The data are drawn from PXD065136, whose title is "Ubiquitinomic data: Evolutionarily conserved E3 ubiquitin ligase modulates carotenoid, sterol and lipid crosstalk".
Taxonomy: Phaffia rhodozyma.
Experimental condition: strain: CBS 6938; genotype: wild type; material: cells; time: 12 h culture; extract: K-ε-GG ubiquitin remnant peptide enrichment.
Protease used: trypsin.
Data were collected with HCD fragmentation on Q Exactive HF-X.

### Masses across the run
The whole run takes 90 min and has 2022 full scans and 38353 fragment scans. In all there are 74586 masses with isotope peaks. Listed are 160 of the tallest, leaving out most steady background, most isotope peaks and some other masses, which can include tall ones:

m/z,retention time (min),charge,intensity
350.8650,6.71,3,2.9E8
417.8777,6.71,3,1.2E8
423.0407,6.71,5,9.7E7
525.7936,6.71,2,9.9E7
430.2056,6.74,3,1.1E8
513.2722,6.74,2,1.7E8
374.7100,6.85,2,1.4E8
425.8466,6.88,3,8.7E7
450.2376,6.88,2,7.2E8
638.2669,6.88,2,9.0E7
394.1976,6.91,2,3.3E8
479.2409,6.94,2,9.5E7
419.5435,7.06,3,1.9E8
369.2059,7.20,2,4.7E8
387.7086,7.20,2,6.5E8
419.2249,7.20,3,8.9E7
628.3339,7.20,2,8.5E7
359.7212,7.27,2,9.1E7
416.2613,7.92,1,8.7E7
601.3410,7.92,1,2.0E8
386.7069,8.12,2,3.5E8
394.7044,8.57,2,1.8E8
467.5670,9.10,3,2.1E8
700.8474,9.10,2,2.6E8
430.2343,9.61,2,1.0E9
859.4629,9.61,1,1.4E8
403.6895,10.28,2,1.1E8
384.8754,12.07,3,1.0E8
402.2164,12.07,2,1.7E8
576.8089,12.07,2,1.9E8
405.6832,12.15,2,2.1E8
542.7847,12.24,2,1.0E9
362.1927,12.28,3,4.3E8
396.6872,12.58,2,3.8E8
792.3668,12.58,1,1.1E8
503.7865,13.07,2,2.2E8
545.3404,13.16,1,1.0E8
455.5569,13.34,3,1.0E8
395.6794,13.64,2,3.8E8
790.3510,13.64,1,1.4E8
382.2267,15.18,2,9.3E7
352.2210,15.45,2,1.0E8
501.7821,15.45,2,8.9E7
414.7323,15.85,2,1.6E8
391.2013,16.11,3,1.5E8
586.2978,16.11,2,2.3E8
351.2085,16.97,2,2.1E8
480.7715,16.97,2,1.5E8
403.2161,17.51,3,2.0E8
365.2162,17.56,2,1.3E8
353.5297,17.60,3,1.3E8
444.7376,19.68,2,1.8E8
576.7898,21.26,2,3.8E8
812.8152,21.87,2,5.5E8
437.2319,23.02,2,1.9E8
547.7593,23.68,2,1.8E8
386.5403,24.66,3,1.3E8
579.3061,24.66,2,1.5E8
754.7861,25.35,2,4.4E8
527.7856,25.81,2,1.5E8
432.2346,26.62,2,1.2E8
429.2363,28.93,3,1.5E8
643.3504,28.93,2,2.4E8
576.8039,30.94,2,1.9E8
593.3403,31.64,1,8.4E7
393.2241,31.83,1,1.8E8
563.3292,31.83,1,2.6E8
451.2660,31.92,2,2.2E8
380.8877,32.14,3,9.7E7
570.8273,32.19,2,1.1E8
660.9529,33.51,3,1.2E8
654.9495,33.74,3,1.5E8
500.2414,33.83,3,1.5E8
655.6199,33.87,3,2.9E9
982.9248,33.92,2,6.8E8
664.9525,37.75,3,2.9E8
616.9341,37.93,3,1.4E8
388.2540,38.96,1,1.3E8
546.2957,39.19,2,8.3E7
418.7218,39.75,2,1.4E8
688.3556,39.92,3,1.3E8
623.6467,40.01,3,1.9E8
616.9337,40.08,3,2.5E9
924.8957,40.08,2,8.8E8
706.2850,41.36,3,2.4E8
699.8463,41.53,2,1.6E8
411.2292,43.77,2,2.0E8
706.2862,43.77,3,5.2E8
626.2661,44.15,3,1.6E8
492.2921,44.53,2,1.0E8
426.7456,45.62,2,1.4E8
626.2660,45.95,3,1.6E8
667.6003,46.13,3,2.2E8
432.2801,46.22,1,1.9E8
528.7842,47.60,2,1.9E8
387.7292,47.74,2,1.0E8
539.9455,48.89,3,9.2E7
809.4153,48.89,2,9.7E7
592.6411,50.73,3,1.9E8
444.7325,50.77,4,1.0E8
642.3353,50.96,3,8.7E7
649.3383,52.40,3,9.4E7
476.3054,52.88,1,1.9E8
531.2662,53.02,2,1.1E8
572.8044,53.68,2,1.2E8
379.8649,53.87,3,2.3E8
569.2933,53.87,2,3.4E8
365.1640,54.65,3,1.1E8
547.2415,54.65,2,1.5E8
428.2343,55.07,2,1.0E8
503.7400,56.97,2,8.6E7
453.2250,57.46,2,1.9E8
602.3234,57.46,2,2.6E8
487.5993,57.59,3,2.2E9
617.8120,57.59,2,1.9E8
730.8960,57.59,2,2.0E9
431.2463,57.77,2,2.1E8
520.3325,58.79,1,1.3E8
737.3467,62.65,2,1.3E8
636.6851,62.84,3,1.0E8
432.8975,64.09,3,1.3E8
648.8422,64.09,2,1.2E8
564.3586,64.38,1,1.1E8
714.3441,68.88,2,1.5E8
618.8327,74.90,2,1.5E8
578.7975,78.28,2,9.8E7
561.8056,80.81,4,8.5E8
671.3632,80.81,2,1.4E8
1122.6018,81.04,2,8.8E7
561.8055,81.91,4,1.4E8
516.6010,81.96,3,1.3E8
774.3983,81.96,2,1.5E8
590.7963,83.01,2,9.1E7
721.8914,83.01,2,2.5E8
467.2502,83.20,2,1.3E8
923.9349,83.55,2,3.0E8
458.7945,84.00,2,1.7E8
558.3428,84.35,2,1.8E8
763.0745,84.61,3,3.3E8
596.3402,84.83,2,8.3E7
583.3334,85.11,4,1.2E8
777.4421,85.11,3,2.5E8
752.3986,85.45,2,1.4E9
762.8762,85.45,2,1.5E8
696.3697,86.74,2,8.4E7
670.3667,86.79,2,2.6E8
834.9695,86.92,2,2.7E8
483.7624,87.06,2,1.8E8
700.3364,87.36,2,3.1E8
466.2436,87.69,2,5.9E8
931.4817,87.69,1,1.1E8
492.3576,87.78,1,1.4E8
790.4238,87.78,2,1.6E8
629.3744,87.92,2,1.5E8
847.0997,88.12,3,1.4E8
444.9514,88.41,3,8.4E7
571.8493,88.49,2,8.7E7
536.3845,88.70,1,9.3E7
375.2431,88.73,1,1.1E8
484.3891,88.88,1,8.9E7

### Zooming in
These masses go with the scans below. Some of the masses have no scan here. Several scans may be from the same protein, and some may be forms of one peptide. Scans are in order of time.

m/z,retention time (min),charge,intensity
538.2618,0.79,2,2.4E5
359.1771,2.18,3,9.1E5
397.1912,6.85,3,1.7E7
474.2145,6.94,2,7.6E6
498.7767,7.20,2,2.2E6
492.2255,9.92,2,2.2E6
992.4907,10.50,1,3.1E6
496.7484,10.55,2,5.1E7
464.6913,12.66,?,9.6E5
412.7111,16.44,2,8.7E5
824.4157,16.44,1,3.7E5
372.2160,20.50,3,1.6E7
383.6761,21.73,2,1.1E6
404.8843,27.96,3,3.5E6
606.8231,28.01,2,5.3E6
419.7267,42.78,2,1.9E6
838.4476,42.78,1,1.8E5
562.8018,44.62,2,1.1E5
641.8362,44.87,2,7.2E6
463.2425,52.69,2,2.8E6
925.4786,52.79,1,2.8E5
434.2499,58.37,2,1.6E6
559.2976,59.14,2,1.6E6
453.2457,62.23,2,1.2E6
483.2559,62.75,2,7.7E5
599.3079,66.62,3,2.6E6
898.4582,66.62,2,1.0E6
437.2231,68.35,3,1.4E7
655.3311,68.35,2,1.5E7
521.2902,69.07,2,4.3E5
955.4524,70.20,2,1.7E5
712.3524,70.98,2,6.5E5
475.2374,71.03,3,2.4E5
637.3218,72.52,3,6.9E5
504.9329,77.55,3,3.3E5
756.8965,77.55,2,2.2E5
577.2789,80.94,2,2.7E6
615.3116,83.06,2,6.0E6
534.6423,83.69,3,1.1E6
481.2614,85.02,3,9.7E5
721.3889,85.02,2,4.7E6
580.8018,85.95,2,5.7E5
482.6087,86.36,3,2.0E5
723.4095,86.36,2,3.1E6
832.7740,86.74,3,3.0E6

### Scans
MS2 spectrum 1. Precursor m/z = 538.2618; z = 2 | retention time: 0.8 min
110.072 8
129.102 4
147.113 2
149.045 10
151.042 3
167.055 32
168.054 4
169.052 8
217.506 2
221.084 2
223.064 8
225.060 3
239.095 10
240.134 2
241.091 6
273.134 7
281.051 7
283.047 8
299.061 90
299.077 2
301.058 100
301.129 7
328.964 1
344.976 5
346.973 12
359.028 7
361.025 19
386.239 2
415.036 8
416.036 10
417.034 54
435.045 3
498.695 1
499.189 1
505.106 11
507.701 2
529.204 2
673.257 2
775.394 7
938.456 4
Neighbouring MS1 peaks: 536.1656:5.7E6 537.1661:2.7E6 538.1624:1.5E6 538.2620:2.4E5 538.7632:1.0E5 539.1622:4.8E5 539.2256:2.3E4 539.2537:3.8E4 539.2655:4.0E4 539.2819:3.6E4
Peaks accounted for:
immonium H 110.072
y_1-18 129.102
y_1 147.113
a_2 273.134
b_2 301.129
y_3-17 386.239
b_6 673.257
y_7 775.394
y_8 938.456
Assignment: HYGAEDQKK (0.90)
Protein: Translation elongation factor EF-1 gamma (A0A0F7SRQ0, Phaffia rhodozyma)

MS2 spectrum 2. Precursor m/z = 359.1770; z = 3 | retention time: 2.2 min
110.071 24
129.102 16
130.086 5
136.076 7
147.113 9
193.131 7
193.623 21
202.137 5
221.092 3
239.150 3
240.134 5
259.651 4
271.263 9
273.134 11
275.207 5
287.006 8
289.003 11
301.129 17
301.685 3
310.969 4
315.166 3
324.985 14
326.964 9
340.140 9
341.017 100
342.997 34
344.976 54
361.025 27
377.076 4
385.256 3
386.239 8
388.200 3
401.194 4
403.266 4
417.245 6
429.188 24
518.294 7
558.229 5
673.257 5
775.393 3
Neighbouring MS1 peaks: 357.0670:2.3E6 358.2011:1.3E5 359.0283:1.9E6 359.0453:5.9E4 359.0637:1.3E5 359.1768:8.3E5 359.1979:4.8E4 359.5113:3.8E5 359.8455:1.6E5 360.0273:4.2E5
Same neutral mass as scan 1, at another charge. The peaks in common include scan 1's b_2, b_6, y_1 and y_7.
Peaks accounted for:
immonium H 110.071
y_1-18 129.102
y_1-17 130.086
immonium Y 136.076
y_1 147.113
y_3-17^2+ 193.623
y_3^2+ 202.137
y_4^2+ 259.651
a_2 273.134
y_2 275.207
b_2 301.129
y_5-18^2+ 315.166
b_3-18 340.140
y_3-18 385.256
y_3-17 386.239
y_7^2+ 388.200
a_4 401.194
y_3 403.266
b_4 429.188
y_4 518.294
b_5 558.229
b_6 673.257
y_7 775.393
Assignment: HYGAEDQKK (0.99)
Protein: Translation elongation factor EF-1 gamma (A0A0F7SRQ0, Phaffia rhodozyma)

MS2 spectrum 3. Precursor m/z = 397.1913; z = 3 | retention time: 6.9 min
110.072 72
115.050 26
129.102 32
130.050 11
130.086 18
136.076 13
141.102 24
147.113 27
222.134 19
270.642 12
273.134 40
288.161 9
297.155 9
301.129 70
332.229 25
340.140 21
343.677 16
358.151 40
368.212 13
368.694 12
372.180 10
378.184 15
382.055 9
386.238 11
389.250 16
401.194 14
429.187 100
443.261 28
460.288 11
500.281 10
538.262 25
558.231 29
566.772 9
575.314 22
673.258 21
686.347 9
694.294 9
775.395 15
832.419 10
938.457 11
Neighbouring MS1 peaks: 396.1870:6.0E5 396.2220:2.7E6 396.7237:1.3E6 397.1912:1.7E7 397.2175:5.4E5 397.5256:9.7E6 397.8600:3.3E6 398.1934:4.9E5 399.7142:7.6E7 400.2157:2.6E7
Against scan 2, this peptide measures about 114.04 Da heavier. Shared peaks include scan 2's b_2, b_4, b_5, b_6 and y_1. Moved by the same mass: scan 2's y_2 to 389.250.
Peaks accounted for:
immonium H 110.072
y_1-18 129.102
y_1-17 130.086
immonium Y 136.076
y_1 147.113
a_2 273.134
b_2 301.129
b_3-18 340.140
b_3 358.151
y_2 389.250
a_4 401.194
b_4 429.187
y_3-17 500.281
b_5 558.231
b_6 673.258
y_6 832.419
Assignment: HYGAEDQK(gg)K (0.99)
Protein: Translation elongation factor EF-1 gamma (A0A0F7SRQ0, Phaffia rhodozyma)

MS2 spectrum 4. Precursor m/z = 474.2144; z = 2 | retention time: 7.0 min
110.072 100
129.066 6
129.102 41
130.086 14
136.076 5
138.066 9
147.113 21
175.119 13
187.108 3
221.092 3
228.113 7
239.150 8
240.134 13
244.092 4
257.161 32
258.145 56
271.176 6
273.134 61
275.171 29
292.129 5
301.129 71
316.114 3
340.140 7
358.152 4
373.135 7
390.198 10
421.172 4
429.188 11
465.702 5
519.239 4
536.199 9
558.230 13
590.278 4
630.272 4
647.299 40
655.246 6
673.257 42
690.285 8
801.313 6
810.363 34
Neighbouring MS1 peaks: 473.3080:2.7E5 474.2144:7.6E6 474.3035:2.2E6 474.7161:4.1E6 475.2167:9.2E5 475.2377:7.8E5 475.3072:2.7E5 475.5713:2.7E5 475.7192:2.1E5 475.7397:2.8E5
Against scan 1, the neutral mass is about 128.09 Da lighter. Shared peaks include that scan's b_2, b_6 and y_1. Moved by the same mass: that scan's y_7 to 647.299 (y_6 here), y_8 to 810.363 (y_7 here).
Peaks accounted for:
immonium H 110.072
internal GA 129.066
y_1-18 129.102
y_1-17 130.086
immonium Y 136.076
y_1 147.113
internal YG 221.092
internal DQ 244.092
y_2-18 257.161
y_2-17 258.145
a_2 273.134
y_2 275.171
internal YGA 292.129
b_2 301.129
internal AED 316.114
b_3-18 340.140
b_3 358.152
internal EDQ 373.135
y_3 390.198
internal YGAE 421.172
b_4 429.188
precursor-17^2+ 465.702
y_4 519.239
b_5 558.230
y_5 590.278
y_6-17 630.272
y_6 647.299
b_6-18 655.246
b_6 673.257
b_7 801.313
y_7 810.363
Assignment: HYGAEDQK (0.99)
Protein: Translation elongation factor EF-1 gamma (A0A0F7SRQ0, Phaffia rhodozyma)

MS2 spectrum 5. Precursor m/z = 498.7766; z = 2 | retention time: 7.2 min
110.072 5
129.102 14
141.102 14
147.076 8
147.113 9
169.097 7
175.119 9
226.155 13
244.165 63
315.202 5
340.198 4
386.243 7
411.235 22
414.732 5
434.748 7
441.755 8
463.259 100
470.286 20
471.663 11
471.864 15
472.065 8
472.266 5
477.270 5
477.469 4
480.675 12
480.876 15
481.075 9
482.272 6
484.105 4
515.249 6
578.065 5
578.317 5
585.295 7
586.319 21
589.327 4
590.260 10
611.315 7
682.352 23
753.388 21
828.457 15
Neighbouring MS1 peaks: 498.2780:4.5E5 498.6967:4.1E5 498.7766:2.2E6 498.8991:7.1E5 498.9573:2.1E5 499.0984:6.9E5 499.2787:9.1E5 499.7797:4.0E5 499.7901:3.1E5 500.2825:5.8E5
Peaks accounted for:
y_1-18 129.102
a_2 141.102
y_1 147.113
b_2 169.097
y_2-18 226.155
y_2 244.165
y_3 315.202
internal PK(gg) 340.198
y_4 386.243
b_3 411.235
y_7^2+ 414.732
y_8^2+ 463.259
b_4 482.272
y_6 586.319
b_5 611.315
b_6 682.352
b_7 753.388
y_7 828.457
Assignment: APK(gg)AEAAPK (0.99)
Protein: Translation elongation factor EF-1 gamma (A0A0F7SRQ0, Phaffia rhodozyma)

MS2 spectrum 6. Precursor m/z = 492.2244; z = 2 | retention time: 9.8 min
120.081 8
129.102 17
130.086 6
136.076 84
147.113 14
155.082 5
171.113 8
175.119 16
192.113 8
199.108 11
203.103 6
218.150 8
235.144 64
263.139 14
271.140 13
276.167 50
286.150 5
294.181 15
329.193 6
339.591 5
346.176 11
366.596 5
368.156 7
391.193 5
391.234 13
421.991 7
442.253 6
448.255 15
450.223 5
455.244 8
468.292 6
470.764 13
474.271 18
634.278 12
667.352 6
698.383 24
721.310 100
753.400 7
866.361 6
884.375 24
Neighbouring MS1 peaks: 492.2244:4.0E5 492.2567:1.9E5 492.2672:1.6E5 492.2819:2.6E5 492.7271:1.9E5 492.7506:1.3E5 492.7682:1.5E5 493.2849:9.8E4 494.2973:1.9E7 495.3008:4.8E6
Peaks accounted for:
immonium Y 136.076
y_1 175.119
a_2 235.144
b_2 263.139
y_2 276.167
y_3 391.193
y_5 634.278
y_6 721.310
y_7-18 866.361
y_7 884.375
Assignment: VYSNEDTR (0.99)
Protein: Translation elongation factor EF-1 gamma (A0A0F7SRQ0, Phaffia rhodozyma)

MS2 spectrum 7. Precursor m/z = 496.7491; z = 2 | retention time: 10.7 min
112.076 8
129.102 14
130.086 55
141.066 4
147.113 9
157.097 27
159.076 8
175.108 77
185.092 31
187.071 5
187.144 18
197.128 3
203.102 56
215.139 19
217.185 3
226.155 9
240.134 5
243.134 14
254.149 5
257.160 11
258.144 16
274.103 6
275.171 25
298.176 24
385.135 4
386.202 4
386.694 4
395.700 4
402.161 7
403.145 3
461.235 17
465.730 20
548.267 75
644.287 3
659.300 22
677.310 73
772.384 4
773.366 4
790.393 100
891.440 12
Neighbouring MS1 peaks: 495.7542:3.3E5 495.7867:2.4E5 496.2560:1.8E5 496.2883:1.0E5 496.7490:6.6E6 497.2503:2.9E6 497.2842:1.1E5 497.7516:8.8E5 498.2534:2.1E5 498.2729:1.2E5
Peaks accounted for:
y_1-18 129.102
y_1-17 130.086
y_1 147.113
internal GE-28 159.076
a_2 175.108
b_2-18 185.092
internal GE 187.071
internal TL-28 187.144
internal TL-18 197.128
b_2 203.102
internal TL 215.139
internal LE 243.134
y_2-18 257.160
y_2-17 258.144
internal ESG 274.103
y_2 275.171
b_3-18 298.176
y_3-18 386.202
y_7-18^2+ 386.694
y_7^2+ 395.700
internal SGEQ 402.161
internal ESGE 403.145
y_4 461.235
y_5 548.267
y_6-18 659.300
y_6 677.310
y_7-18 772.384
y_7-17 773.366
y_7 790.393
y_8 891.440
Assignment: TTLESGEQK (0.99)
Protein: Translation elongation factor EF-1 gamma (A0A0F7SRQ0, Phaffia rhodozyma)

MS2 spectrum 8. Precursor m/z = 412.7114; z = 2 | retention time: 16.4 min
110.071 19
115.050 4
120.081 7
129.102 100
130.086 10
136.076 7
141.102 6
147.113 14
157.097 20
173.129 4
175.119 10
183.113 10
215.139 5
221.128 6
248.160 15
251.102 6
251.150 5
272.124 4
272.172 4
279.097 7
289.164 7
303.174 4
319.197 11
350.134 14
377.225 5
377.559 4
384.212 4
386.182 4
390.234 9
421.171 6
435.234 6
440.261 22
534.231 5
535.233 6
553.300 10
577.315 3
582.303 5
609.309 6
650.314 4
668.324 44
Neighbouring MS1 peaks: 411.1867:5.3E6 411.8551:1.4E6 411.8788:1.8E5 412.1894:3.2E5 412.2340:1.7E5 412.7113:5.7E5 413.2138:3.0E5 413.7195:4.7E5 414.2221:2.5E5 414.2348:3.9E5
Peaks accounted for:
a_2 129.102
y_1-17 130.086
immonium Y 136.076
y_1 147.113
b_2 157.097
y_2 248.160
internal DY-28 251.102
b_3 272.124
internal DY 279.097
y_3 319.197
internal DYA 350.134
y_4 390.234
internal DYAA 421.171
y_5 553.300
y_6-18 650.314
y_6 668.324
Assignment: GVDYAATK (0.99)
Protein: Uncharacterized protein (A0A0F7SH48, Phaffia rhodozyma)

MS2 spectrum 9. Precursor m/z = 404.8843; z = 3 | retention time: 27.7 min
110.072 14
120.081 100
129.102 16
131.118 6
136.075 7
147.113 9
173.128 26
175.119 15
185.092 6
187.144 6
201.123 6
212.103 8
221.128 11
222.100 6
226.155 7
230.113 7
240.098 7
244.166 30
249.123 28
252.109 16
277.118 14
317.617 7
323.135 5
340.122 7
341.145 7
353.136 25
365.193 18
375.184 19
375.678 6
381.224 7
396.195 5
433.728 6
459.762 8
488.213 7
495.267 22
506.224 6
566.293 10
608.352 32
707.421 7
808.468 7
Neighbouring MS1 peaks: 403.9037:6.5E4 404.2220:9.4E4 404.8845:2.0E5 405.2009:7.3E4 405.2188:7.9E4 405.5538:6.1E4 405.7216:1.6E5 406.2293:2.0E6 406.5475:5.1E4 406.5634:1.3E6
Peaks accounted for:
immonium H 110.072
immonium F 120.081
y_1-18 129.102
y_1 147.113
internal TV-28 173.128
internal TV 201.123
internal QT-18 212.103
y_2-18 226.155
internal QT 230.113
y_2 244.166
a_2 249.123
internal NH 252.109
b_2 277.118
internal INH 365.193
y_3 381.224
y_8-18^2+ 459.762
b_4-18 488.213
y_4 495.267
b_4 506.224
y_5 608.352
y_6 707.421
y_7 808.468
Assignment: FEQTVINHPK (0.99)
Protein: Translation elongation factor EF-1 gamma (A0A0F7SRQ0, Phaffia rhodozyma)

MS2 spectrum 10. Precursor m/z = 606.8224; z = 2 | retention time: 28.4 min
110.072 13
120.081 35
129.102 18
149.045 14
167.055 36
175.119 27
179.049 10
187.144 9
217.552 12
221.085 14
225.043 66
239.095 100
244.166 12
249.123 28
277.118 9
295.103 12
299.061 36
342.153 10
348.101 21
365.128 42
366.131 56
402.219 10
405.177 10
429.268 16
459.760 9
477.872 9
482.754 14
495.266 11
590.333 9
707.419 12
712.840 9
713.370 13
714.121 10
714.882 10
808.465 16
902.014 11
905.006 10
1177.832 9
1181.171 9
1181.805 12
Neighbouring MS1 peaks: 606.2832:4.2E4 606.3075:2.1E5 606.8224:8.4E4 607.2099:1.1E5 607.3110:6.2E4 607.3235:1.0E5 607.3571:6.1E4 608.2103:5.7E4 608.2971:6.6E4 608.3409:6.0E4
Same neutral mass as scan 9, at another charge. The peaks in common include scan 9's b_2, y_2, y_4, y_6 and y_7.
Peaks accounted for:
immonium H 110.072
immonium F 120.081
y_1-18 129.102
y_2 244.166
a_2 249.123
b_2 277.118
b_3 405.177
y_8-18^2+ 459.760
y_4 495.266
y_6 707.419
y_7 808.465
Assignment: FEQTVINHPK (0.99)
Protein: Translation elongation factor EF-1 gamma (A0A0F7SRQ0, Phaffia rhodozyma)

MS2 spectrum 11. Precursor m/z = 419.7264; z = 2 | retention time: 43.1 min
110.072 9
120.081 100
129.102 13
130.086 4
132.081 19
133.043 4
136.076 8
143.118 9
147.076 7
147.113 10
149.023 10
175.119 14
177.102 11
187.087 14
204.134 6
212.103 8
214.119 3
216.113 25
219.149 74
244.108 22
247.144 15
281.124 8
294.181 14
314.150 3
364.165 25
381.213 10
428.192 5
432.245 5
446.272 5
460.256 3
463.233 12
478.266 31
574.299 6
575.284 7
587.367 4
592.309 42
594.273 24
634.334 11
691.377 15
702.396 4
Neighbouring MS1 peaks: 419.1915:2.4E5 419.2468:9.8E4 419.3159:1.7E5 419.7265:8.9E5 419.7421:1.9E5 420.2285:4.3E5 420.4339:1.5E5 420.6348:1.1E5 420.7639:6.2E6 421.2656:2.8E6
Peaks accounted for:
immonium F 120.081
y_1-18 129.102
y_1-17 130.086
y_1 147.113
internal NP 212.103
internal VN 214.119
a_2 219.149
b_2 247.144
y_2 294.181
y_3 381.213
y_4-18 460.256
y_4 478.266
y_5-18 574.299
y_5-17 575.284
y_5 592.309
y_6 691.377
Assignment: FVNPSFK (0.99)
Protein: Translation elongation factor EF-1 gamma (A0A0F7SRQ0, Phaffia rhodozyma)

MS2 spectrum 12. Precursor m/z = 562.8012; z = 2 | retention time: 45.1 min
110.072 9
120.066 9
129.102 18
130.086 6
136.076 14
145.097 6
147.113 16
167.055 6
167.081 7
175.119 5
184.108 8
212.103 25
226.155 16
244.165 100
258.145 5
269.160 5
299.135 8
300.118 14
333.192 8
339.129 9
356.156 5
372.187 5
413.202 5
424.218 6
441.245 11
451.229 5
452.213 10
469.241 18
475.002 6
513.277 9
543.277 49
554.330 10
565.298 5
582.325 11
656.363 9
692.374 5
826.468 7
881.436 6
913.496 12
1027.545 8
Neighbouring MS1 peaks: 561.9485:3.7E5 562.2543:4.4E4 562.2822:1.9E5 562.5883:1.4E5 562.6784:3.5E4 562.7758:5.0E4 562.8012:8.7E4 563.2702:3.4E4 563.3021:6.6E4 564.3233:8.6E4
Peaks accounted for:
y_1-18 129.102
y_1-17 130.086
y_1 147.113
a_2 184.108
b_2 212.103
y_2-18 226.155
y_2 244.165
internal SGL 258.145
b_3 299.135
internal PSD 300.118
b_4-17 339.129
b_4 356.156
internal NSGL 372.187
internal IPSD 413.202
a_5 441.245
b_5-18 451.229
b_5-17 452.213
b_5 469.241
y_5 543.277
a_6 554.330
b_6-17 565.298
b_6 582.325
y_6 656.363
y_8 826.468
b_9 881.436
y_9 913.496
y_10 1027.545
Assignment: PNSGLIPSDPK (0.99)
Protein: Translation elongation factor EF-1 gamma (A0A0F7SRQ0, Phaffia rhodozyma)

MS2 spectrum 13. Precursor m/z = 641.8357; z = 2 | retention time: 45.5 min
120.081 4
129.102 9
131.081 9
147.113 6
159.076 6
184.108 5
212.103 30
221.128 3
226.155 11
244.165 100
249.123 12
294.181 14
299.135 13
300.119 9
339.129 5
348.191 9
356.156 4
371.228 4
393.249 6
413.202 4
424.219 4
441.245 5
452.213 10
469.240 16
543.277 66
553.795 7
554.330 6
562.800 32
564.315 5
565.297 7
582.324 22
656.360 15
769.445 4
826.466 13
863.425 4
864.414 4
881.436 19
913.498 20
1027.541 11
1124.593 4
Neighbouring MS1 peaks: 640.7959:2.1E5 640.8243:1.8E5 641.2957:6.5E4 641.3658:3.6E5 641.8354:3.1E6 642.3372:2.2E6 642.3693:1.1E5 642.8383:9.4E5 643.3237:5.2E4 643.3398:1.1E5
Relative to scan 12, this peptide measures about 158.07 Da heavier. Recurring here: that scan's y_1, y_2, y_5, y_6, y_8, y_9 and y_10.
Peaks accounted for:
y_1-18 129.102
a_2 131.081
y_1 147.113
b_2 159.076
internal PN-28 184.108
internal PN 212.103
y_2-18 226.155
y_2 244.165
internal PNS 299.135
internal PSD 300.119
internal PNSG 356.156
internal SGLI 371.228
internal IPSD 413.202
internal PNSGL 469.240
y_5 543.277
y_11-18^2+ 553.795
y_11^2+ 562.800
internal PNSGLI 582.324
y_6 656.360
y_7 769.445
y_8 826.466
y_9 913.498
y_10 1027.541
y_11 1124.593
Assignment: SAPNSGLIPSDPK (0.99)
Protein: Translation elongation factor EF-1 gamma (A0A0F7SRQ0, Phaffia rhodozyma)

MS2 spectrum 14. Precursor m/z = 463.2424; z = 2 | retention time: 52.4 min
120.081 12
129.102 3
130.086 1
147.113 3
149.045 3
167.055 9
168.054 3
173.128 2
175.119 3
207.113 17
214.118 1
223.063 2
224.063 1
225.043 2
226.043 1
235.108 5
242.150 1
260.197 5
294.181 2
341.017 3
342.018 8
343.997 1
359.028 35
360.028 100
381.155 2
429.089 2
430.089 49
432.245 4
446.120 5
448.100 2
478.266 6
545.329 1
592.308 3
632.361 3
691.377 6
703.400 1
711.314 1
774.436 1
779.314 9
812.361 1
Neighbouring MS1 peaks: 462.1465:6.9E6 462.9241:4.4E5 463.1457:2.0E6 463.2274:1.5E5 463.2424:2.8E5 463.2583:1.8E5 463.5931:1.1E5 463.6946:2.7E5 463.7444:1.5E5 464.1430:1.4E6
Compared with scan 11, this peptide measures about 87.03 Da heavier. Recurring here: that scan's y_1, y_2, y_4, y_5 and y_6.
Peaks accounted for:
immonium F 120.081
y_1-18 129.102
y_1-17 130.086
y_1 147.113
a_2 207.113
b_2 235.108
y_2 294.181
y_4 478.266
y_5 592.308
y_6 691.377
Assignment: SFVNPSFK (0.90)
Protein: Translation elongation factor EF-1 gamma (A0A0F7SRQ0, Phaffia rhodozyma)

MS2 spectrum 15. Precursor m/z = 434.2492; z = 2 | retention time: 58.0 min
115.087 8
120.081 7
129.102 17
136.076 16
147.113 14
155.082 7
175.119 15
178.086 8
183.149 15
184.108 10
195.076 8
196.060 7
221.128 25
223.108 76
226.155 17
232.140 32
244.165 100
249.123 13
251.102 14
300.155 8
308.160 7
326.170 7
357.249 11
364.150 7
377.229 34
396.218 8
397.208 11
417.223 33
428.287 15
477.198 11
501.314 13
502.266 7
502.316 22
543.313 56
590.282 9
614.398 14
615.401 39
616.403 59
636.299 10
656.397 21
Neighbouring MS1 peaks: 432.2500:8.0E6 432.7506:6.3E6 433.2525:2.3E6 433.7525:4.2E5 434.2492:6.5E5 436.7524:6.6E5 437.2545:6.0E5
Peaks accounted for:
y_1-18 129.102
y_1 147.113
a_2 184.108
b_2-17 195.076
y_2-18 226.155
y_2 244.165
internal LDA 300.155
b_3-17 308.160
internal PLD 326.170
y_3 357.249
y_7^2+ 377.229
internal PLDA 397.208
y_4 428.287
y_5 543.313
y_6 656.397
Assignment: NPLDALPK (0.99)
Protein: Translation elongation factor EF-1 gamma (A0A0F7SRQ0, Phaffia rhodozyma)

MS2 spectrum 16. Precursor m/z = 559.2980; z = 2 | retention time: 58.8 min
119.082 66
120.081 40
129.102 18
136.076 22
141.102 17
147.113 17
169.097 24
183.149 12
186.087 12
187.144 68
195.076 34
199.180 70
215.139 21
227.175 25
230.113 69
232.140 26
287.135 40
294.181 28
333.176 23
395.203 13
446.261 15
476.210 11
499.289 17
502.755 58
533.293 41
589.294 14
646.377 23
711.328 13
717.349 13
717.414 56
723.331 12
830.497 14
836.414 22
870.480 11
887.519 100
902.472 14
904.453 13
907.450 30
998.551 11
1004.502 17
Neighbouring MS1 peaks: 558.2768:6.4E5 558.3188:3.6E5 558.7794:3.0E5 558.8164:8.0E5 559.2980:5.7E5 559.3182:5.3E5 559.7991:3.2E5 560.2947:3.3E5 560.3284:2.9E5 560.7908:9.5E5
Peaks accounted for:
immonium F 120.081
y_1-18 129.102
y_1 147.113
a_2 183.149
y_2 294.181
y_9^2+ 502.755
y_6 723.331
y_7 836.414
y_8 907.450
y_9 1004.502
Assignment: IPALEQGDFK (0.99)
Protein: Translation elongation factor EF-1 gamma (A0A0F7SRQ0, Phaffia rhodozyma)

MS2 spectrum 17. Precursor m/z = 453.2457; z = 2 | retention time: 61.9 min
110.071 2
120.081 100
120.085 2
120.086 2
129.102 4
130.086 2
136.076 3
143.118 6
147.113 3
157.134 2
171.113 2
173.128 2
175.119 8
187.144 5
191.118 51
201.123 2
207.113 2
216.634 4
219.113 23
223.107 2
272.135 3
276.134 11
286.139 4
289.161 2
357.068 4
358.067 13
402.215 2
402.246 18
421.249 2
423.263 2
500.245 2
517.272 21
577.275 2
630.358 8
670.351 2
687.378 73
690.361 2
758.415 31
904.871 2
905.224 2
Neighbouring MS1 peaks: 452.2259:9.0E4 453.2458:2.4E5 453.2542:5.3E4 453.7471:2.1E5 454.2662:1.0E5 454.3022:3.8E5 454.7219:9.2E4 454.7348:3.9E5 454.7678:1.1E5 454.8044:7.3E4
Peaks accounted for:
immonium F 120.081
internal GL-28 143.118
internal GL 171.113
y_1 175.119
a_2 191.118
b_2 219.113
y_2-17 272.135
b_3 276.134
internal GLD 286.139
y_2 289.161
y_3 402.246
y_4-17 500.245
y_4 517.272
y_5 630.358
y_6-17 670.351
y_6 687.378
y_7 758.415
Assignment: FAGLDLNR (0.99)
Protein: Translation elongation factor EF-1 gamma (A0A0F7SRQ0, Phaffia rhodozyma)

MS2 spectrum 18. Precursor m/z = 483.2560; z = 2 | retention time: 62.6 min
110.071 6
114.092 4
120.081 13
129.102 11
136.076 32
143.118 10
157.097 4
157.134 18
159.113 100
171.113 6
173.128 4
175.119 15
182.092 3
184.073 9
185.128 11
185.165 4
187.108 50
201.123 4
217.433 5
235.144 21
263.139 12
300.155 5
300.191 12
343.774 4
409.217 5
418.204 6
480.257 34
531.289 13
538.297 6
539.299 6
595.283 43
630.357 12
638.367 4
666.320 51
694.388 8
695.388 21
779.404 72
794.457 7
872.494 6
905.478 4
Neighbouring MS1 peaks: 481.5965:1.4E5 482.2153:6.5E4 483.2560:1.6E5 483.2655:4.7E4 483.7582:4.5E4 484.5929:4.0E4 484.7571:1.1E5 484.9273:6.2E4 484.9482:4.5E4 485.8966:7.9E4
Peaks accounted for:
immonium F 120.081
internal LA-28 157.134
a_2 159.113
y_1 175.119
internal LA 185.128
b_2 187.108
internal LAD 300.155
b_3 300.191
y_3 409.217
y_4 480.257
y_5 595.283
y_6 666.320
y_7 779.404
Assignment: SVLADAFSR (0.99)
Protein: Translation elongation factor EF-1 gamma (A0A0F7SRQ0, Phaffia rhodozyma)

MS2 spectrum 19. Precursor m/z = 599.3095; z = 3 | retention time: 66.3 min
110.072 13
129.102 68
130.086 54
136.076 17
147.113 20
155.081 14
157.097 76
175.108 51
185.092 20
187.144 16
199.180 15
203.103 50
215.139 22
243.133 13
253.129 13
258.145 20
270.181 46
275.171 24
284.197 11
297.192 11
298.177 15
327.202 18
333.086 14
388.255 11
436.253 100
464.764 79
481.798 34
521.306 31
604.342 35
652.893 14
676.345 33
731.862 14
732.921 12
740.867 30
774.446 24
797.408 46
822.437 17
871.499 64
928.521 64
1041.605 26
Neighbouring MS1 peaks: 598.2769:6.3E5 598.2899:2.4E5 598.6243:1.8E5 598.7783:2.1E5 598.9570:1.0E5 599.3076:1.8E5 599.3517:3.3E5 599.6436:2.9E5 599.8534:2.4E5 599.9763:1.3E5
Compared with scan 7, the neutral mass is about 803.42 Da heavier. Recurring here: that scan's b_2, y_1 and y_2. Moved by the same mass, divided by the ion's charge: scan 7's y_7^2+ to 797.408 (y_14^2+ here).
Peaks accounted for:
y_1-18 129.102
y_1-17 130.086
immonium Y 136.076
y_1 147.113
a_2 175.108
b_2-18 185.092
b_2 203.103
y_2-17 258.145
y_2 275.171
b_3-18 298.177
y_3 388.255
y_12^2+ 676.345
y_13-18^2+ 731.862
y_13^2+ 740.867
y_14^2+ 797.408
y_7 822.437
Assignment: TTLESGEQKAEAYLQK (0.90)
Protein: Translation elongation factor EF-1 gamma (A0A0F7SRQ0, Phaffia rhodozyma)

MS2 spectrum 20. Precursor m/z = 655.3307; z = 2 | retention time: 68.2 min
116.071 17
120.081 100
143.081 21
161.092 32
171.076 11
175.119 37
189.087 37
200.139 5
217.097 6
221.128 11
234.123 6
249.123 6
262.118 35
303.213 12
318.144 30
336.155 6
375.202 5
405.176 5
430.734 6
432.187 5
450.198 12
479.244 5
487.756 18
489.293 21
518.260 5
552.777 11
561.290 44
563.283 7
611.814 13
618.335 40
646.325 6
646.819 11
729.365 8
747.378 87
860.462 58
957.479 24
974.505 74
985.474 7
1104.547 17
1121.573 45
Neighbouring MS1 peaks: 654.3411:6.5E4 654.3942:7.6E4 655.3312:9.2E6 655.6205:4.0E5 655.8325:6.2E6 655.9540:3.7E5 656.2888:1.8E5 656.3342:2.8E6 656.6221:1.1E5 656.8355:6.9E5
Peaks accounted for:
immonium F 120.081
a_2 161.092
b_2-18 171.076
y_1 175.119
b_2 189.087
internal TF-28 221.128
internal FN-28 234.123
internal TF 249.123
internal FN 262.118
y_2 303.213
b_3-18 318.144
b_3 336.155
internal FNL 375.202
y_6^2+ 430.734
b_4-18 432.187
b_4 450.198
y_7-17^2+ 479.244
y_7^2+ 487.756
y_3 489.293
y_8-17^2+ 552.777
y_8^2+ 561.290
b_5 563.283
y_9^2+ 611.814
y_4 618.335
precursor-18^2+ 646.325
precursor-17^2+ 646.819
y_5-18 729.365
y_5 747.378
y_6 860.462
y_7-17 957.479
y_7 974.505
y_8-17 1104.547
y_8 1121.573
Assignment: STFNLEEWKR (0.99)
Protein: Translation elongation factor EF-1 gamma (A0A0F7SRQ0, Phaffia rhodozyma)

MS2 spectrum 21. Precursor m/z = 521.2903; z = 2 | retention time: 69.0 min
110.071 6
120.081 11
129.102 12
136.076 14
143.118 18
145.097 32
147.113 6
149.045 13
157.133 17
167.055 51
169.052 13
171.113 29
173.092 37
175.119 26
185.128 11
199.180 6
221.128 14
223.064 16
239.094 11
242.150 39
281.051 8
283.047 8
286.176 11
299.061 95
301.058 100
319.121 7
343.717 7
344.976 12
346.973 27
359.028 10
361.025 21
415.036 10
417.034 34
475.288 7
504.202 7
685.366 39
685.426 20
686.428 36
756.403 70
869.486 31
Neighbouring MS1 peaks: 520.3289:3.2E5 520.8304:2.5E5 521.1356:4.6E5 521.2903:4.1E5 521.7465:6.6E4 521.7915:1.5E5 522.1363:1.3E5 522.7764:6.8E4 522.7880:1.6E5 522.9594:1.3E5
Peaks accounted for:
immonium Y 136.076
a_2 145.097
b_2 173.092
y_1 175.119
b_3 286.176
y_5 685.366
y_6 756.403
y_7 869.486
Assignment: TAIAYYLAR (0.98)
Protein: Translation elongation factor EF-1 gamma (A0A0F7SRQ0, Phaffia rhodozyma)

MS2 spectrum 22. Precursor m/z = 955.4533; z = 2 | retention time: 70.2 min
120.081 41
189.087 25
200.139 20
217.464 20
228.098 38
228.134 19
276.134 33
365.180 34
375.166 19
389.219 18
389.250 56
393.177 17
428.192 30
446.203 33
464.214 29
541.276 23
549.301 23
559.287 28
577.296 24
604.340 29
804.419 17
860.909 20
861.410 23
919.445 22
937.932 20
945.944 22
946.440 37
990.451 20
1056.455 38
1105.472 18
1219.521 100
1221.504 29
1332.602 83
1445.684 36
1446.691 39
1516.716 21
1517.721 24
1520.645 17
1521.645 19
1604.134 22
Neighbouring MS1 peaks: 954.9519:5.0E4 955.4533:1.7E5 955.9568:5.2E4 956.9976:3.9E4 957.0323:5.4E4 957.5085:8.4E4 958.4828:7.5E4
Peaks accounted for: no ion series assigned
Assignment: unassigned

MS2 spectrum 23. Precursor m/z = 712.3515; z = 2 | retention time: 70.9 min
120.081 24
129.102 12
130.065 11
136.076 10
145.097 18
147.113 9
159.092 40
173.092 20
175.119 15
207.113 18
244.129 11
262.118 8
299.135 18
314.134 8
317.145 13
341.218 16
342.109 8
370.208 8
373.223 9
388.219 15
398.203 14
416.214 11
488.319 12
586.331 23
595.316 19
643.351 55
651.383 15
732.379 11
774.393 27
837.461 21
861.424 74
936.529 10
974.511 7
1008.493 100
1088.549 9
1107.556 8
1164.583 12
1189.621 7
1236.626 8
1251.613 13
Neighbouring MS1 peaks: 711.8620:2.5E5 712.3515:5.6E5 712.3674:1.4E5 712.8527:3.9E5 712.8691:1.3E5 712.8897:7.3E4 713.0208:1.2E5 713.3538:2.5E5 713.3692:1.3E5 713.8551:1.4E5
Relative to scan 20, the neutral mass is about 114.04 Da heavier. Recurring here: scan 20's y_1. Shifted by that mass: that scan's y_4 to 732.379, y_5 to 861.424, y_6 to 974.511, y_7 to 1088.549.
Peaks accounted for:
immonium F 120.081
immonium W 159.092
y_1 175.119
y_4 732.379
y_5 861.424
y_6 974.511
y_7 1088.549
Assignment: STFNLEEWK(gg)R (0.99)
Protein: Translation elongation factor EF-1 gamma (A0A0F7SRQ0, Phaffia rhodozyma)

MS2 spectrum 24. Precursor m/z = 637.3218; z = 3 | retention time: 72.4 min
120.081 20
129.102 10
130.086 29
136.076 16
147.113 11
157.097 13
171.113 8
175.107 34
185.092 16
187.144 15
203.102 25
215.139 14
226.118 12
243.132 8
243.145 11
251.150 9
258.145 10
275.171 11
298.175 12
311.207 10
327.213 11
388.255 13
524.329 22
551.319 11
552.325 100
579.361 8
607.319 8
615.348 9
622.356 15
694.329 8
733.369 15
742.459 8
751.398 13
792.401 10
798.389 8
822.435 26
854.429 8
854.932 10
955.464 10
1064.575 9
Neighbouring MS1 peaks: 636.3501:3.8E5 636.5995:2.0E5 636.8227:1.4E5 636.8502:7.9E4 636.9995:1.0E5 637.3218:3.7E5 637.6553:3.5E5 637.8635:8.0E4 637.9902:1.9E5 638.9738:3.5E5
Against scan 19, this peptide measures about 114.04 Da heavier. Recurring here: scan 19's b_2, y_1, y_2, y_3 and y_7. Moved by the same mass, divided by the ion's charge: that scan's y_12^2+ to 733.369, y_14^2+ to 854.429.
Peaks accounted for:
y_1-18 129.102
y_1-17 130.086
immonium Y 136.076
y_1 147.113
a_2 175.107
b_2-18 185.092
internal TL-28 187.144
b_2 203.102
internal TL 215.139
internal LE 243.132
y_2-17 258.145
y_2 275.171
b_3-18 298.175
y_3 388.255
y_4 551.319
y_5 622.356
y_12^2+ 733.369
y_6 751.398
y_7 822.435
y_14^2+ 854.429
y_14^2+ M+1 854.932
y_8 1064.575
Assignment: TTLESGEQK(gg)AEAYLQK (0.99)
Protein: Translation elongation factor EF-1 gamma (A0A0F7SRQ0, Phaffia rhodozyma)

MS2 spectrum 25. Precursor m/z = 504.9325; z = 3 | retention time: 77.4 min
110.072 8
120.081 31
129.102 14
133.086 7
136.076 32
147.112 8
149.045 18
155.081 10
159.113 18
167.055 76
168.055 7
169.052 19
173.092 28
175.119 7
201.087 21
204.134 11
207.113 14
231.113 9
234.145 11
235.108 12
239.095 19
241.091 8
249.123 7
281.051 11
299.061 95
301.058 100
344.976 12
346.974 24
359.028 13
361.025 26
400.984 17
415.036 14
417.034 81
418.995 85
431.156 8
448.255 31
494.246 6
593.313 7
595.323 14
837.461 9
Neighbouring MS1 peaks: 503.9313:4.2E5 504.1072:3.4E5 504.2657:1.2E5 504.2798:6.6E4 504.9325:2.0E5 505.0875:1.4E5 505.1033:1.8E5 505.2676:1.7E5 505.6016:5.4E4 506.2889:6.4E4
Peaks accounted for:
immonium F 120.081
y_1-18 129.102
immonium Y 136.076
y_1 147.112
a_2 173.092
b_2 201.087
y_2 204.134
y_4 448.255
y_5 595.323
y_6 837.461
Assignment: AEAYLQK(gg)FPFGK (0.99)
Protein: Translation elongation factor EF-1 gamma (A0A0F7SRQ0, Phaffia rhodozyma)

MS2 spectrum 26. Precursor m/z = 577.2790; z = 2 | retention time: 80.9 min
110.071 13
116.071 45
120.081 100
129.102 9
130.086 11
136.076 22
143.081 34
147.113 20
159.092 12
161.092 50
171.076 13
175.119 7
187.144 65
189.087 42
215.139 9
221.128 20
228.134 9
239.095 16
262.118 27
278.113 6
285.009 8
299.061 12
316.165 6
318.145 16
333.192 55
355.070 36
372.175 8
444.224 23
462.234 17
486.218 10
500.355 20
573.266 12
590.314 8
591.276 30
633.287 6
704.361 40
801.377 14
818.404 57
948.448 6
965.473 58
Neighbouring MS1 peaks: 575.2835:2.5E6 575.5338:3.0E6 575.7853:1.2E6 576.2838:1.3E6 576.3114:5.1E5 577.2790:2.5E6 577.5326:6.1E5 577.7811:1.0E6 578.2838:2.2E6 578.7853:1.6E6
Compared with scan 20, this peptide measures about 156.10 Da lighter. Recurring here: that scan's b_2. Shifted by that mass: that scan's y_2 to 147.113 (y_1 here), y_3 to 333.192 (y_2 here), y_4 to 462.234 (y_3 here), y_5 to 591.276 (y_4 here), y_6 to 704.361 (y_5 here).
Peaks accounted for:
immonium F 120.081
y_1-18 129.102
y_1-17 130.086
y_1 147.113
immonium W 159.092
a_2 161.092
b_2-18 171.076
b_2 189.087
internal NL 228.134
internal FN 262.118
y_2-17 316.165
b_3-18 318.145
y_2 333.192
internal LEE 372.175
y_3-18 444.224
y_3 462.234
internal NLEE 486.218
y_4-18 573.266
y_4 591.276
y_5 704.361
y_6-17 801.377
y_6 818.404
y_7-17 948.448
y_7 965.473
Assignment: STFNLEEWK (0.99)
Protein: Translation elongation factor EF-1 gamma (A0A0F7SRQ0, Phaffia rhodozyma)

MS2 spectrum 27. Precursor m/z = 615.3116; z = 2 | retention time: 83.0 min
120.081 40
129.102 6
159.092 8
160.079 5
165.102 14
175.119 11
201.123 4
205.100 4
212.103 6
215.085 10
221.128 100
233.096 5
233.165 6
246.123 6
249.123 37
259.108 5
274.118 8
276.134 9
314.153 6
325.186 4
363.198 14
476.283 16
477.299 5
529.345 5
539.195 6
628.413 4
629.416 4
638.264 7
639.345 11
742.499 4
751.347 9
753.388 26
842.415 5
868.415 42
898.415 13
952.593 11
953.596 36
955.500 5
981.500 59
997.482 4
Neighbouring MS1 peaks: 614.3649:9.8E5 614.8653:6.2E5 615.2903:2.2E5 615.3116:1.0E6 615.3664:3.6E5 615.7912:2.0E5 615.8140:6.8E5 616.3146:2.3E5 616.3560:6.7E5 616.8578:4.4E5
Peaks accounted for:
immonium F 120.081
y_1 175.119
internal LS 201.123
a_2 221.128
b_2 249.123
y_3 363.198
y_4 476.283
y_5 639.345
y_6 753.388
y_7 868.415
y_8 981.500
Assignment: TFLDNYLSTR (0.99)
Protein: Translation elongation factor EF-1 gamma (A0A0F7SRQ0, Phaffia rhodozyma)

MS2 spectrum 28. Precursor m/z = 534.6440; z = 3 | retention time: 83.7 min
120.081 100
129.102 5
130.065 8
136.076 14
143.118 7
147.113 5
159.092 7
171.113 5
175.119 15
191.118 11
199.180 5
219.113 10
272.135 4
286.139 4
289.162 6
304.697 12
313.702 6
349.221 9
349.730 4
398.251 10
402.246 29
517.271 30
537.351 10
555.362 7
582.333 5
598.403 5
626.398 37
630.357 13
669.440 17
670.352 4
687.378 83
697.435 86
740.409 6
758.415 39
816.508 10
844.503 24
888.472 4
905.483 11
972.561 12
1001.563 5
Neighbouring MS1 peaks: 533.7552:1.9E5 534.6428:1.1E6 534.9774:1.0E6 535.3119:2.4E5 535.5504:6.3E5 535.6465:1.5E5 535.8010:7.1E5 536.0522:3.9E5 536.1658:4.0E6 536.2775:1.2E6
Compared with scan 17, the neutral mass is about 696.43 Da heavier. Recurring here: that scan's y_1, y_2, y_3, y_4, y_5, y_6 and y_7. Shifted by that mass: that scan's b_3 to 972.561 (b_10 here).
Peaks accounted for:
immonium F 120.081
internal GL-28 143.118
internal GL 171.113
y_1 175.119
internal AF-28 191.118
internal AF 219.113
y_2-17 272.135
internal GLD 286.139
y_2 289.162
b_6-18^2+ 304.697
b_6^2+ 313.702
b_7^2+ 349.221
y_3 402.246
y_4 517.271
b_5-18 537.351
b_5 555.362
a_6 598.403
b_6 626.398
y_5 630.357
a_7 669.440
y_6-17 670.352
y_6 687.378
b_7 697.435
y_7-18 740.409
y_7 758.415
a_8 816.508
b_8 844.503
y_8 905.483
b_10 972.561
Assignment: RILATAAFAGLDLNR (0.99)
Protein: Translation elongation factor EF-1 gamma (A0A0F7SRQ0, Phaffia rhodozyma)

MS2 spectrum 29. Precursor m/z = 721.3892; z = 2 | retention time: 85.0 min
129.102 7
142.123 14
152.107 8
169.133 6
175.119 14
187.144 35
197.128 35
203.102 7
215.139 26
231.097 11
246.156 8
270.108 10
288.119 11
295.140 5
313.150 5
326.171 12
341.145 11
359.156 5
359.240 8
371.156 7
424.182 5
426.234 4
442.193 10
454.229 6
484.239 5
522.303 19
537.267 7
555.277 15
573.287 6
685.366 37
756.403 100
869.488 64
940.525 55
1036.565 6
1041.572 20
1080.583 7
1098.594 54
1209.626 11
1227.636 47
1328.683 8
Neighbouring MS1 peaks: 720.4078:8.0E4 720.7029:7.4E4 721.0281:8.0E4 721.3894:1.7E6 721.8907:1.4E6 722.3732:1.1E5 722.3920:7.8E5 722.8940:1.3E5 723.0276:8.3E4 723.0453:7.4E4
Relative to scan 21, the neutral mass is about 400.20 Da heavier. The peaks in common include scan 21's y_1, y_5, y_6 and y_7. Shifted by that mass: that scan's b_2 to 573.287 (b_6 here).
Peaks accounted for:
y_1 175.119
a_2 187.144
b_2-18 197.128
internal TE-28 203.102
b_2 215.139
internal TE 231.097
y_2 246.156
internal TEG-18 270.108
internal TEG 288.119
b_3-18 326.171
internal EGTA 359.156
y_3 359.240
b_5-18 484.239
y_4 522.303
b_6-18 555.277
b_6 573.287
y_5 685.366
y_6 756.403
y_7 869.488
y_8 940.525
y_9 1041.572
y_10-18 1080.583
y_10 1098.594
y_11-18 1209.626
y_11 1227.636
y_12 1328.683
Assignment: LTEGTAIAYYLAR (0.99)
Protein: Translation elongation factor EF-1 gamma (A0A0F7SRQ0, Phaffia rhodozyma)

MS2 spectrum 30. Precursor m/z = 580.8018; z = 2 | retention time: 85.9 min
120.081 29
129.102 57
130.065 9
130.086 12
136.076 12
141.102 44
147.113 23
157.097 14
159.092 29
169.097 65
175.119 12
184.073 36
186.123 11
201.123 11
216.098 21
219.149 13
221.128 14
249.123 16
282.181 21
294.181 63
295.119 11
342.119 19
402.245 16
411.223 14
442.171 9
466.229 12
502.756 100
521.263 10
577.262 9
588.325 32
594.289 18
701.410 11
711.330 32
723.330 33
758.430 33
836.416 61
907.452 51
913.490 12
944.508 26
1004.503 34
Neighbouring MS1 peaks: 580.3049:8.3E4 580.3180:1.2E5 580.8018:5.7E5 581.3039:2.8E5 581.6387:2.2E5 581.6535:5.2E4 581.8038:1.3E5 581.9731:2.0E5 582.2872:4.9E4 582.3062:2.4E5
Relative to scan 16, the neutral mass is about 43.01 Da heavier. Recurring here: that scan's y_1, y_2, y_6, y_7, y_8, y_9 and y_9^2+.
Peaks accounted for:
immonium F 120.081
a_1 129.102
y_1-17 130.086
internal PA-28 141.102
y_1 147.113
b_1 157.097
internal PA 169.097
internal PAL 282.181
y_2 294.181
internal PALE 411.223
y_4 466.229
y_9^2+ 502.756
y_5-17 577.262
y_5 594.289
y_6 723.330
y_7 836.416
y_8 907.452
y_9 1004.503
Assignment: (carb)-IPALEQGDFK (0.90)
Protein: Translation elongation factor EF-1 gamma (A0A0F7SRQ0, Phaffia rhodozyma)

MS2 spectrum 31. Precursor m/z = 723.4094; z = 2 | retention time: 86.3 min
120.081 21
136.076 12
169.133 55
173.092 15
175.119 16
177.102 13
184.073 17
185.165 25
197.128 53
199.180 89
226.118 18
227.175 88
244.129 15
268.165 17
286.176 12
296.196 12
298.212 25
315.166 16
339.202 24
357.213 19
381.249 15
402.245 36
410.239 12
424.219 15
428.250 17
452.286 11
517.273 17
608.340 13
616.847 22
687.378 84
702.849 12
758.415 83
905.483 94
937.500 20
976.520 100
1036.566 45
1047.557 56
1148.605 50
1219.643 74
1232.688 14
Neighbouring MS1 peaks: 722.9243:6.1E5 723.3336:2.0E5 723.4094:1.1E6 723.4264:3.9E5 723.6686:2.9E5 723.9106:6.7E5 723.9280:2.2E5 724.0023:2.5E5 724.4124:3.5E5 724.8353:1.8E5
Against scan 28, the neutral mass is about 156.11 Da lighter. The peaks in common include scan 28's y_1, y_3, y_4, y_6, y_7 and y_8.
Peaks accounted for:
immonium F 120.081
internal AT 173.092
y_1 175.119
a_2 199.180
internal ATA-18 226.118
b_2 227.175
internal ATA 244.129
internal LAT-18 268.165
internal LAT 286.176
b_3 298.212
internal ATAA 315.166
internal LATA 357.213
b_4-18 381.249
y_3 402.245
b_5-18 452.286
y_4 517.273
y_6 687.378
y_7 758.415
y_8 905.483
y_9 976.520
y_10 1047.557
y_11 1148.605
y_12 1219.643
Assignment: ILATAAFAGLDLNR (0.99)
Protein: Translation elongation factor EF-1 gamma (A0A0F7SRQ0, Phaffia rhodozyma)

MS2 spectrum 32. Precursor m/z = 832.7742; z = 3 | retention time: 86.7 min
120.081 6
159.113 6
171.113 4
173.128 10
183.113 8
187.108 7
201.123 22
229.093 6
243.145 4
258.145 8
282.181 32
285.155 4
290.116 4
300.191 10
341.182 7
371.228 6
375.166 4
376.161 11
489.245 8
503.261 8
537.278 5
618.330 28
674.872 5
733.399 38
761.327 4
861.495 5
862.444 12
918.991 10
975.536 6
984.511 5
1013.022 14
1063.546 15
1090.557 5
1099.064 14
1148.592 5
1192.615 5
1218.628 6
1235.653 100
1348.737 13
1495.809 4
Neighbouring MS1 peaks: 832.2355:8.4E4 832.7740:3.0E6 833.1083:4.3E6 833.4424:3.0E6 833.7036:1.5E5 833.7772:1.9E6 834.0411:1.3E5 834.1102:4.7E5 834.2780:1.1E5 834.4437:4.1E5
Peaks accounted for:
immonium F 120.081
internal SV-28 159.113
internal VA 171.113
a_2 173.128
b_2-18 183.113
internal SV 187.108
b_2 201.123
internal NN 229.093
internal NK 243.145
internal SVA 258.145
b_3-18 282.181
internal TGM 290.116
b_3 300.191
b_4 371.228
internal PYN 375.166
internal NNF 376.161
internal INNF 489.245
internal PYNK 503.261
y_4 537.278
y_10^2+ 618.330
y_11^2+ 674.872
y_6 733.399
y_7 861.495
y_14^2+ 862.444
y_15^2+ 918.991
y_8 975.536
y_16^2+ 984.511
y_17^2+ 1013.022
y_18^2+ 1063.546
y_19-17^2+ 1090.557
y_19^2+ 1099.064
y_10-17 1218.628
y_10 1235.653
y_11 1348.737
y_12 1495.809
Assignment: ISVATGMINNFIPYNKPVFQSR (0.99)
Protein: Translation elongation factor EF-1 gamma (A0A0F7SRQ0, Phaffia rhodozyma)

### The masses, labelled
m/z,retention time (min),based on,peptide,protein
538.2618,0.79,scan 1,HYGAEDQKK,Translation elongation factor EF-1 gamma (A0A0F7SRQ0)
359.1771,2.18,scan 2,HYGAEDQKK,Translation elongation factor EF-1 gamma (A0A0F7SRQ0)
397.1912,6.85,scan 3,HYGAEDQK(gg)K,Translation elongation factor EF-1 gamma (A0A0F7SRQ0)
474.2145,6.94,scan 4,HYGAEDQK,Translation elongation factor EF-1 gamma (A0A0F7SRQ0)
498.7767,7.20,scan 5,APK(gg)AEAAPK,Translation elongation factor EF-1 gamma (A0A0F7SRQ0)
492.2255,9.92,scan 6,VYSNEDTR,Translation elongation factor EF-1 gamma (A0A0F7SRQ0)
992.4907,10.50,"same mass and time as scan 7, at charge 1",TTLESGEQK,Translation elongation factor EF-1 gamma (A0A0F7SRQ0)
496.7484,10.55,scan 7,TTLESGEQK,Translation elongation factor EF-1 gamma (A0A0F7SRQ0)
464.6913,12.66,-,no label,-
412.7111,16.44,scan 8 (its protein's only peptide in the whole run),GVDYAATK,Uncharacterized protein (A0A0F7SH48) (rests on one peptide)
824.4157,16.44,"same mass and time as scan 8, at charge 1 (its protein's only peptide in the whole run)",GVDYAATK,Uncharacterized protein (A0A0F7SH48) (rests on one peptide)
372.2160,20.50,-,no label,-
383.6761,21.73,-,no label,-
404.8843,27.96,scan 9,FEQTVINHPK,Translation elongation factor EF-1 gamma (A0A0F7SRQ0)
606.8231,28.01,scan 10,FEQTVINHPK,Translation elongation factor EF-1 gamma (A0A0F7SRQ0)
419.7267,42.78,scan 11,FVNPSFK,Translation elongation factor EF-1 gamma (A0A0F7SRQ0)
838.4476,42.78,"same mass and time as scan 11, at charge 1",FVNPSFK,Translation elongation factor EF-1 gamma (A0A0F7SRQ0)
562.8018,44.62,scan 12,PNSGLIPSDPK,Translation elongation factor EF-1 gamma (A0A0F7SRQ0)
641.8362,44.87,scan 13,SAPNSGLIPSDPK,Translation elongation factor EF-1 gamma (A0A0F7SRQ0)
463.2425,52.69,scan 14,SFVNPSFK,Translation elongation factor EF-1 gamma (A0A0F7SRQ0)
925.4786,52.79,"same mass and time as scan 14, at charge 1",SFVNPSFK,Translation elongation factor EF-1 gamma (A0A0F7SRQ0)
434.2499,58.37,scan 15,NPLDALPK,Translation elongation factor EF-1 gamma (A0A0F7SRQ0)
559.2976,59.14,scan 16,IPALEQGDFK,Translation elongation factor EF-1 gamma (A0A0F7SRQ0)
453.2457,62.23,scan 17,FAGLDLNR,Translation elongation factor EF-1 gamma (A0A0F7SRQ0)
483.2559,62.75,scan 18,SVLADAFSR,Translation elongation factor EF-1 gamma (A0A0F7SRQ0)
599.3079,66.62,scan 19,TTLESGEQKAEAYLQK,Translation elongation factor EF-1 gamma (A0A0F7SRQ0)
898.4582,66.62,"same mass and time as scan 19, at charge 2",TTLESGEQKAEAYLQK,Translation elongation factor EF-1 gamma (A0A0F7SRQ0)
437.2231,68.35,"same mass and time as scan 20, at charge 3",STFNLEEWKR,Translation elongation factor EF-1 gamma (A0A0F7SRQ0)
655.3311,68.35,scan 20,STFNLEEWKR,Translation elongation factor EF-1 gamma (A0A0F7SRQ0)
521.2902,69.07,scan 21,TAIAYYLAR,Translation elongation factor EF-1 gamma (A0A0F7SRQ0)
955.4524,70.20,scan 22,no label,-
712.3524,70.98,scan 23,STFNLEEWK(gg)R,Translation elongation factor EF-1 gamma (A0A0F7SRQ0)
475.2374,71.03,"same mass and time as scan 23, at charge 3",STFNLEEWK(gg)R,Translation elongation factor EF-1 gamma (A0A0F7SRQ0)
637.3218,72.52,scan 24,TTLESGEQK(gg)AEAYLQK,Translation elongation factor EF-1 gamma (A0A0F7SRQ0)
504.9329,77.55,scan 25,AEAYLQK(gg)FPFGK,Translation elongation factor EF-1 gamma (A0A0F7SRQ0)
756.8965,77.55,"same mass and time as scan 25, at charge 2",AEAYLQK(gg)FPFGK,Translation elongation factor EF-1 gamma (A0A0F7SRQ0)
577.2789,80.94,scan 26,STFNLEEWK,Translation elongation factor EF-1 gamma (A0A0F7SRQ0)
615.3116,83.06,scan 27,TFLDNYLSTR,Translation elongation factor EF-1 gamma (A0A0F7SRQ0)
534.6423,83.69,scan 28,RILATAAFAGLDLNR,Translation elongation factor EF-1 gamma (A0A0F7SRQ0)
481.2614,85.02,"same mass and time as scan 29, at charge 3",LTEGTAIAYYLAR,Translation elongation factor EF-1 gamma (A0A0F7SRQ0)
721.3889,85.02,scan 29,LTEGTAIAYYLAR,Translation elongation factor EF-1 gamma (A0A0F7SRQ0)
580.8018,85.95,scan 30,(carb)-IPALEQGDFK,Translation elongation factor EF-1 gamma (A0A0F7SRQ0)
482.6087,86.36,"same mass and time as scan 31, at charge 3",ILATAAFAGLDLNR,Translation elongation factor EF-1 gamma (A0A0F7SRQ0)
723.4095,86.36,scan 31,ILATAAFAGLDLNR,Translation elongation factor EF-1 gamma (A0A0F7SRQ0)
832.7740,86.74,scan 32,ISVATGMINNFIPYNKPVFQSR,Translation elongation factor EF-1 gamma (A0A0F7SRQ0)

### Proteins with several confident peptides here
- Scans 1, 2, 3, 4, 5, 6, 7, 9, 10, 11, 12, 13, 14, 15, 16, 17, 18, 19, 20, 21, 23, 24, 25, 26, 27, 28, 29, 30, 31 and 32: 24 peptides of Translation elongation factor EF-1 gamma (A0A0F7SRQ0, Phaffia rhodozyma). These scans cover residues 8-15, 18-89, 109-130, 139-148, 165-182, 189-198, 229-237 and 260-285 of its 415 residues.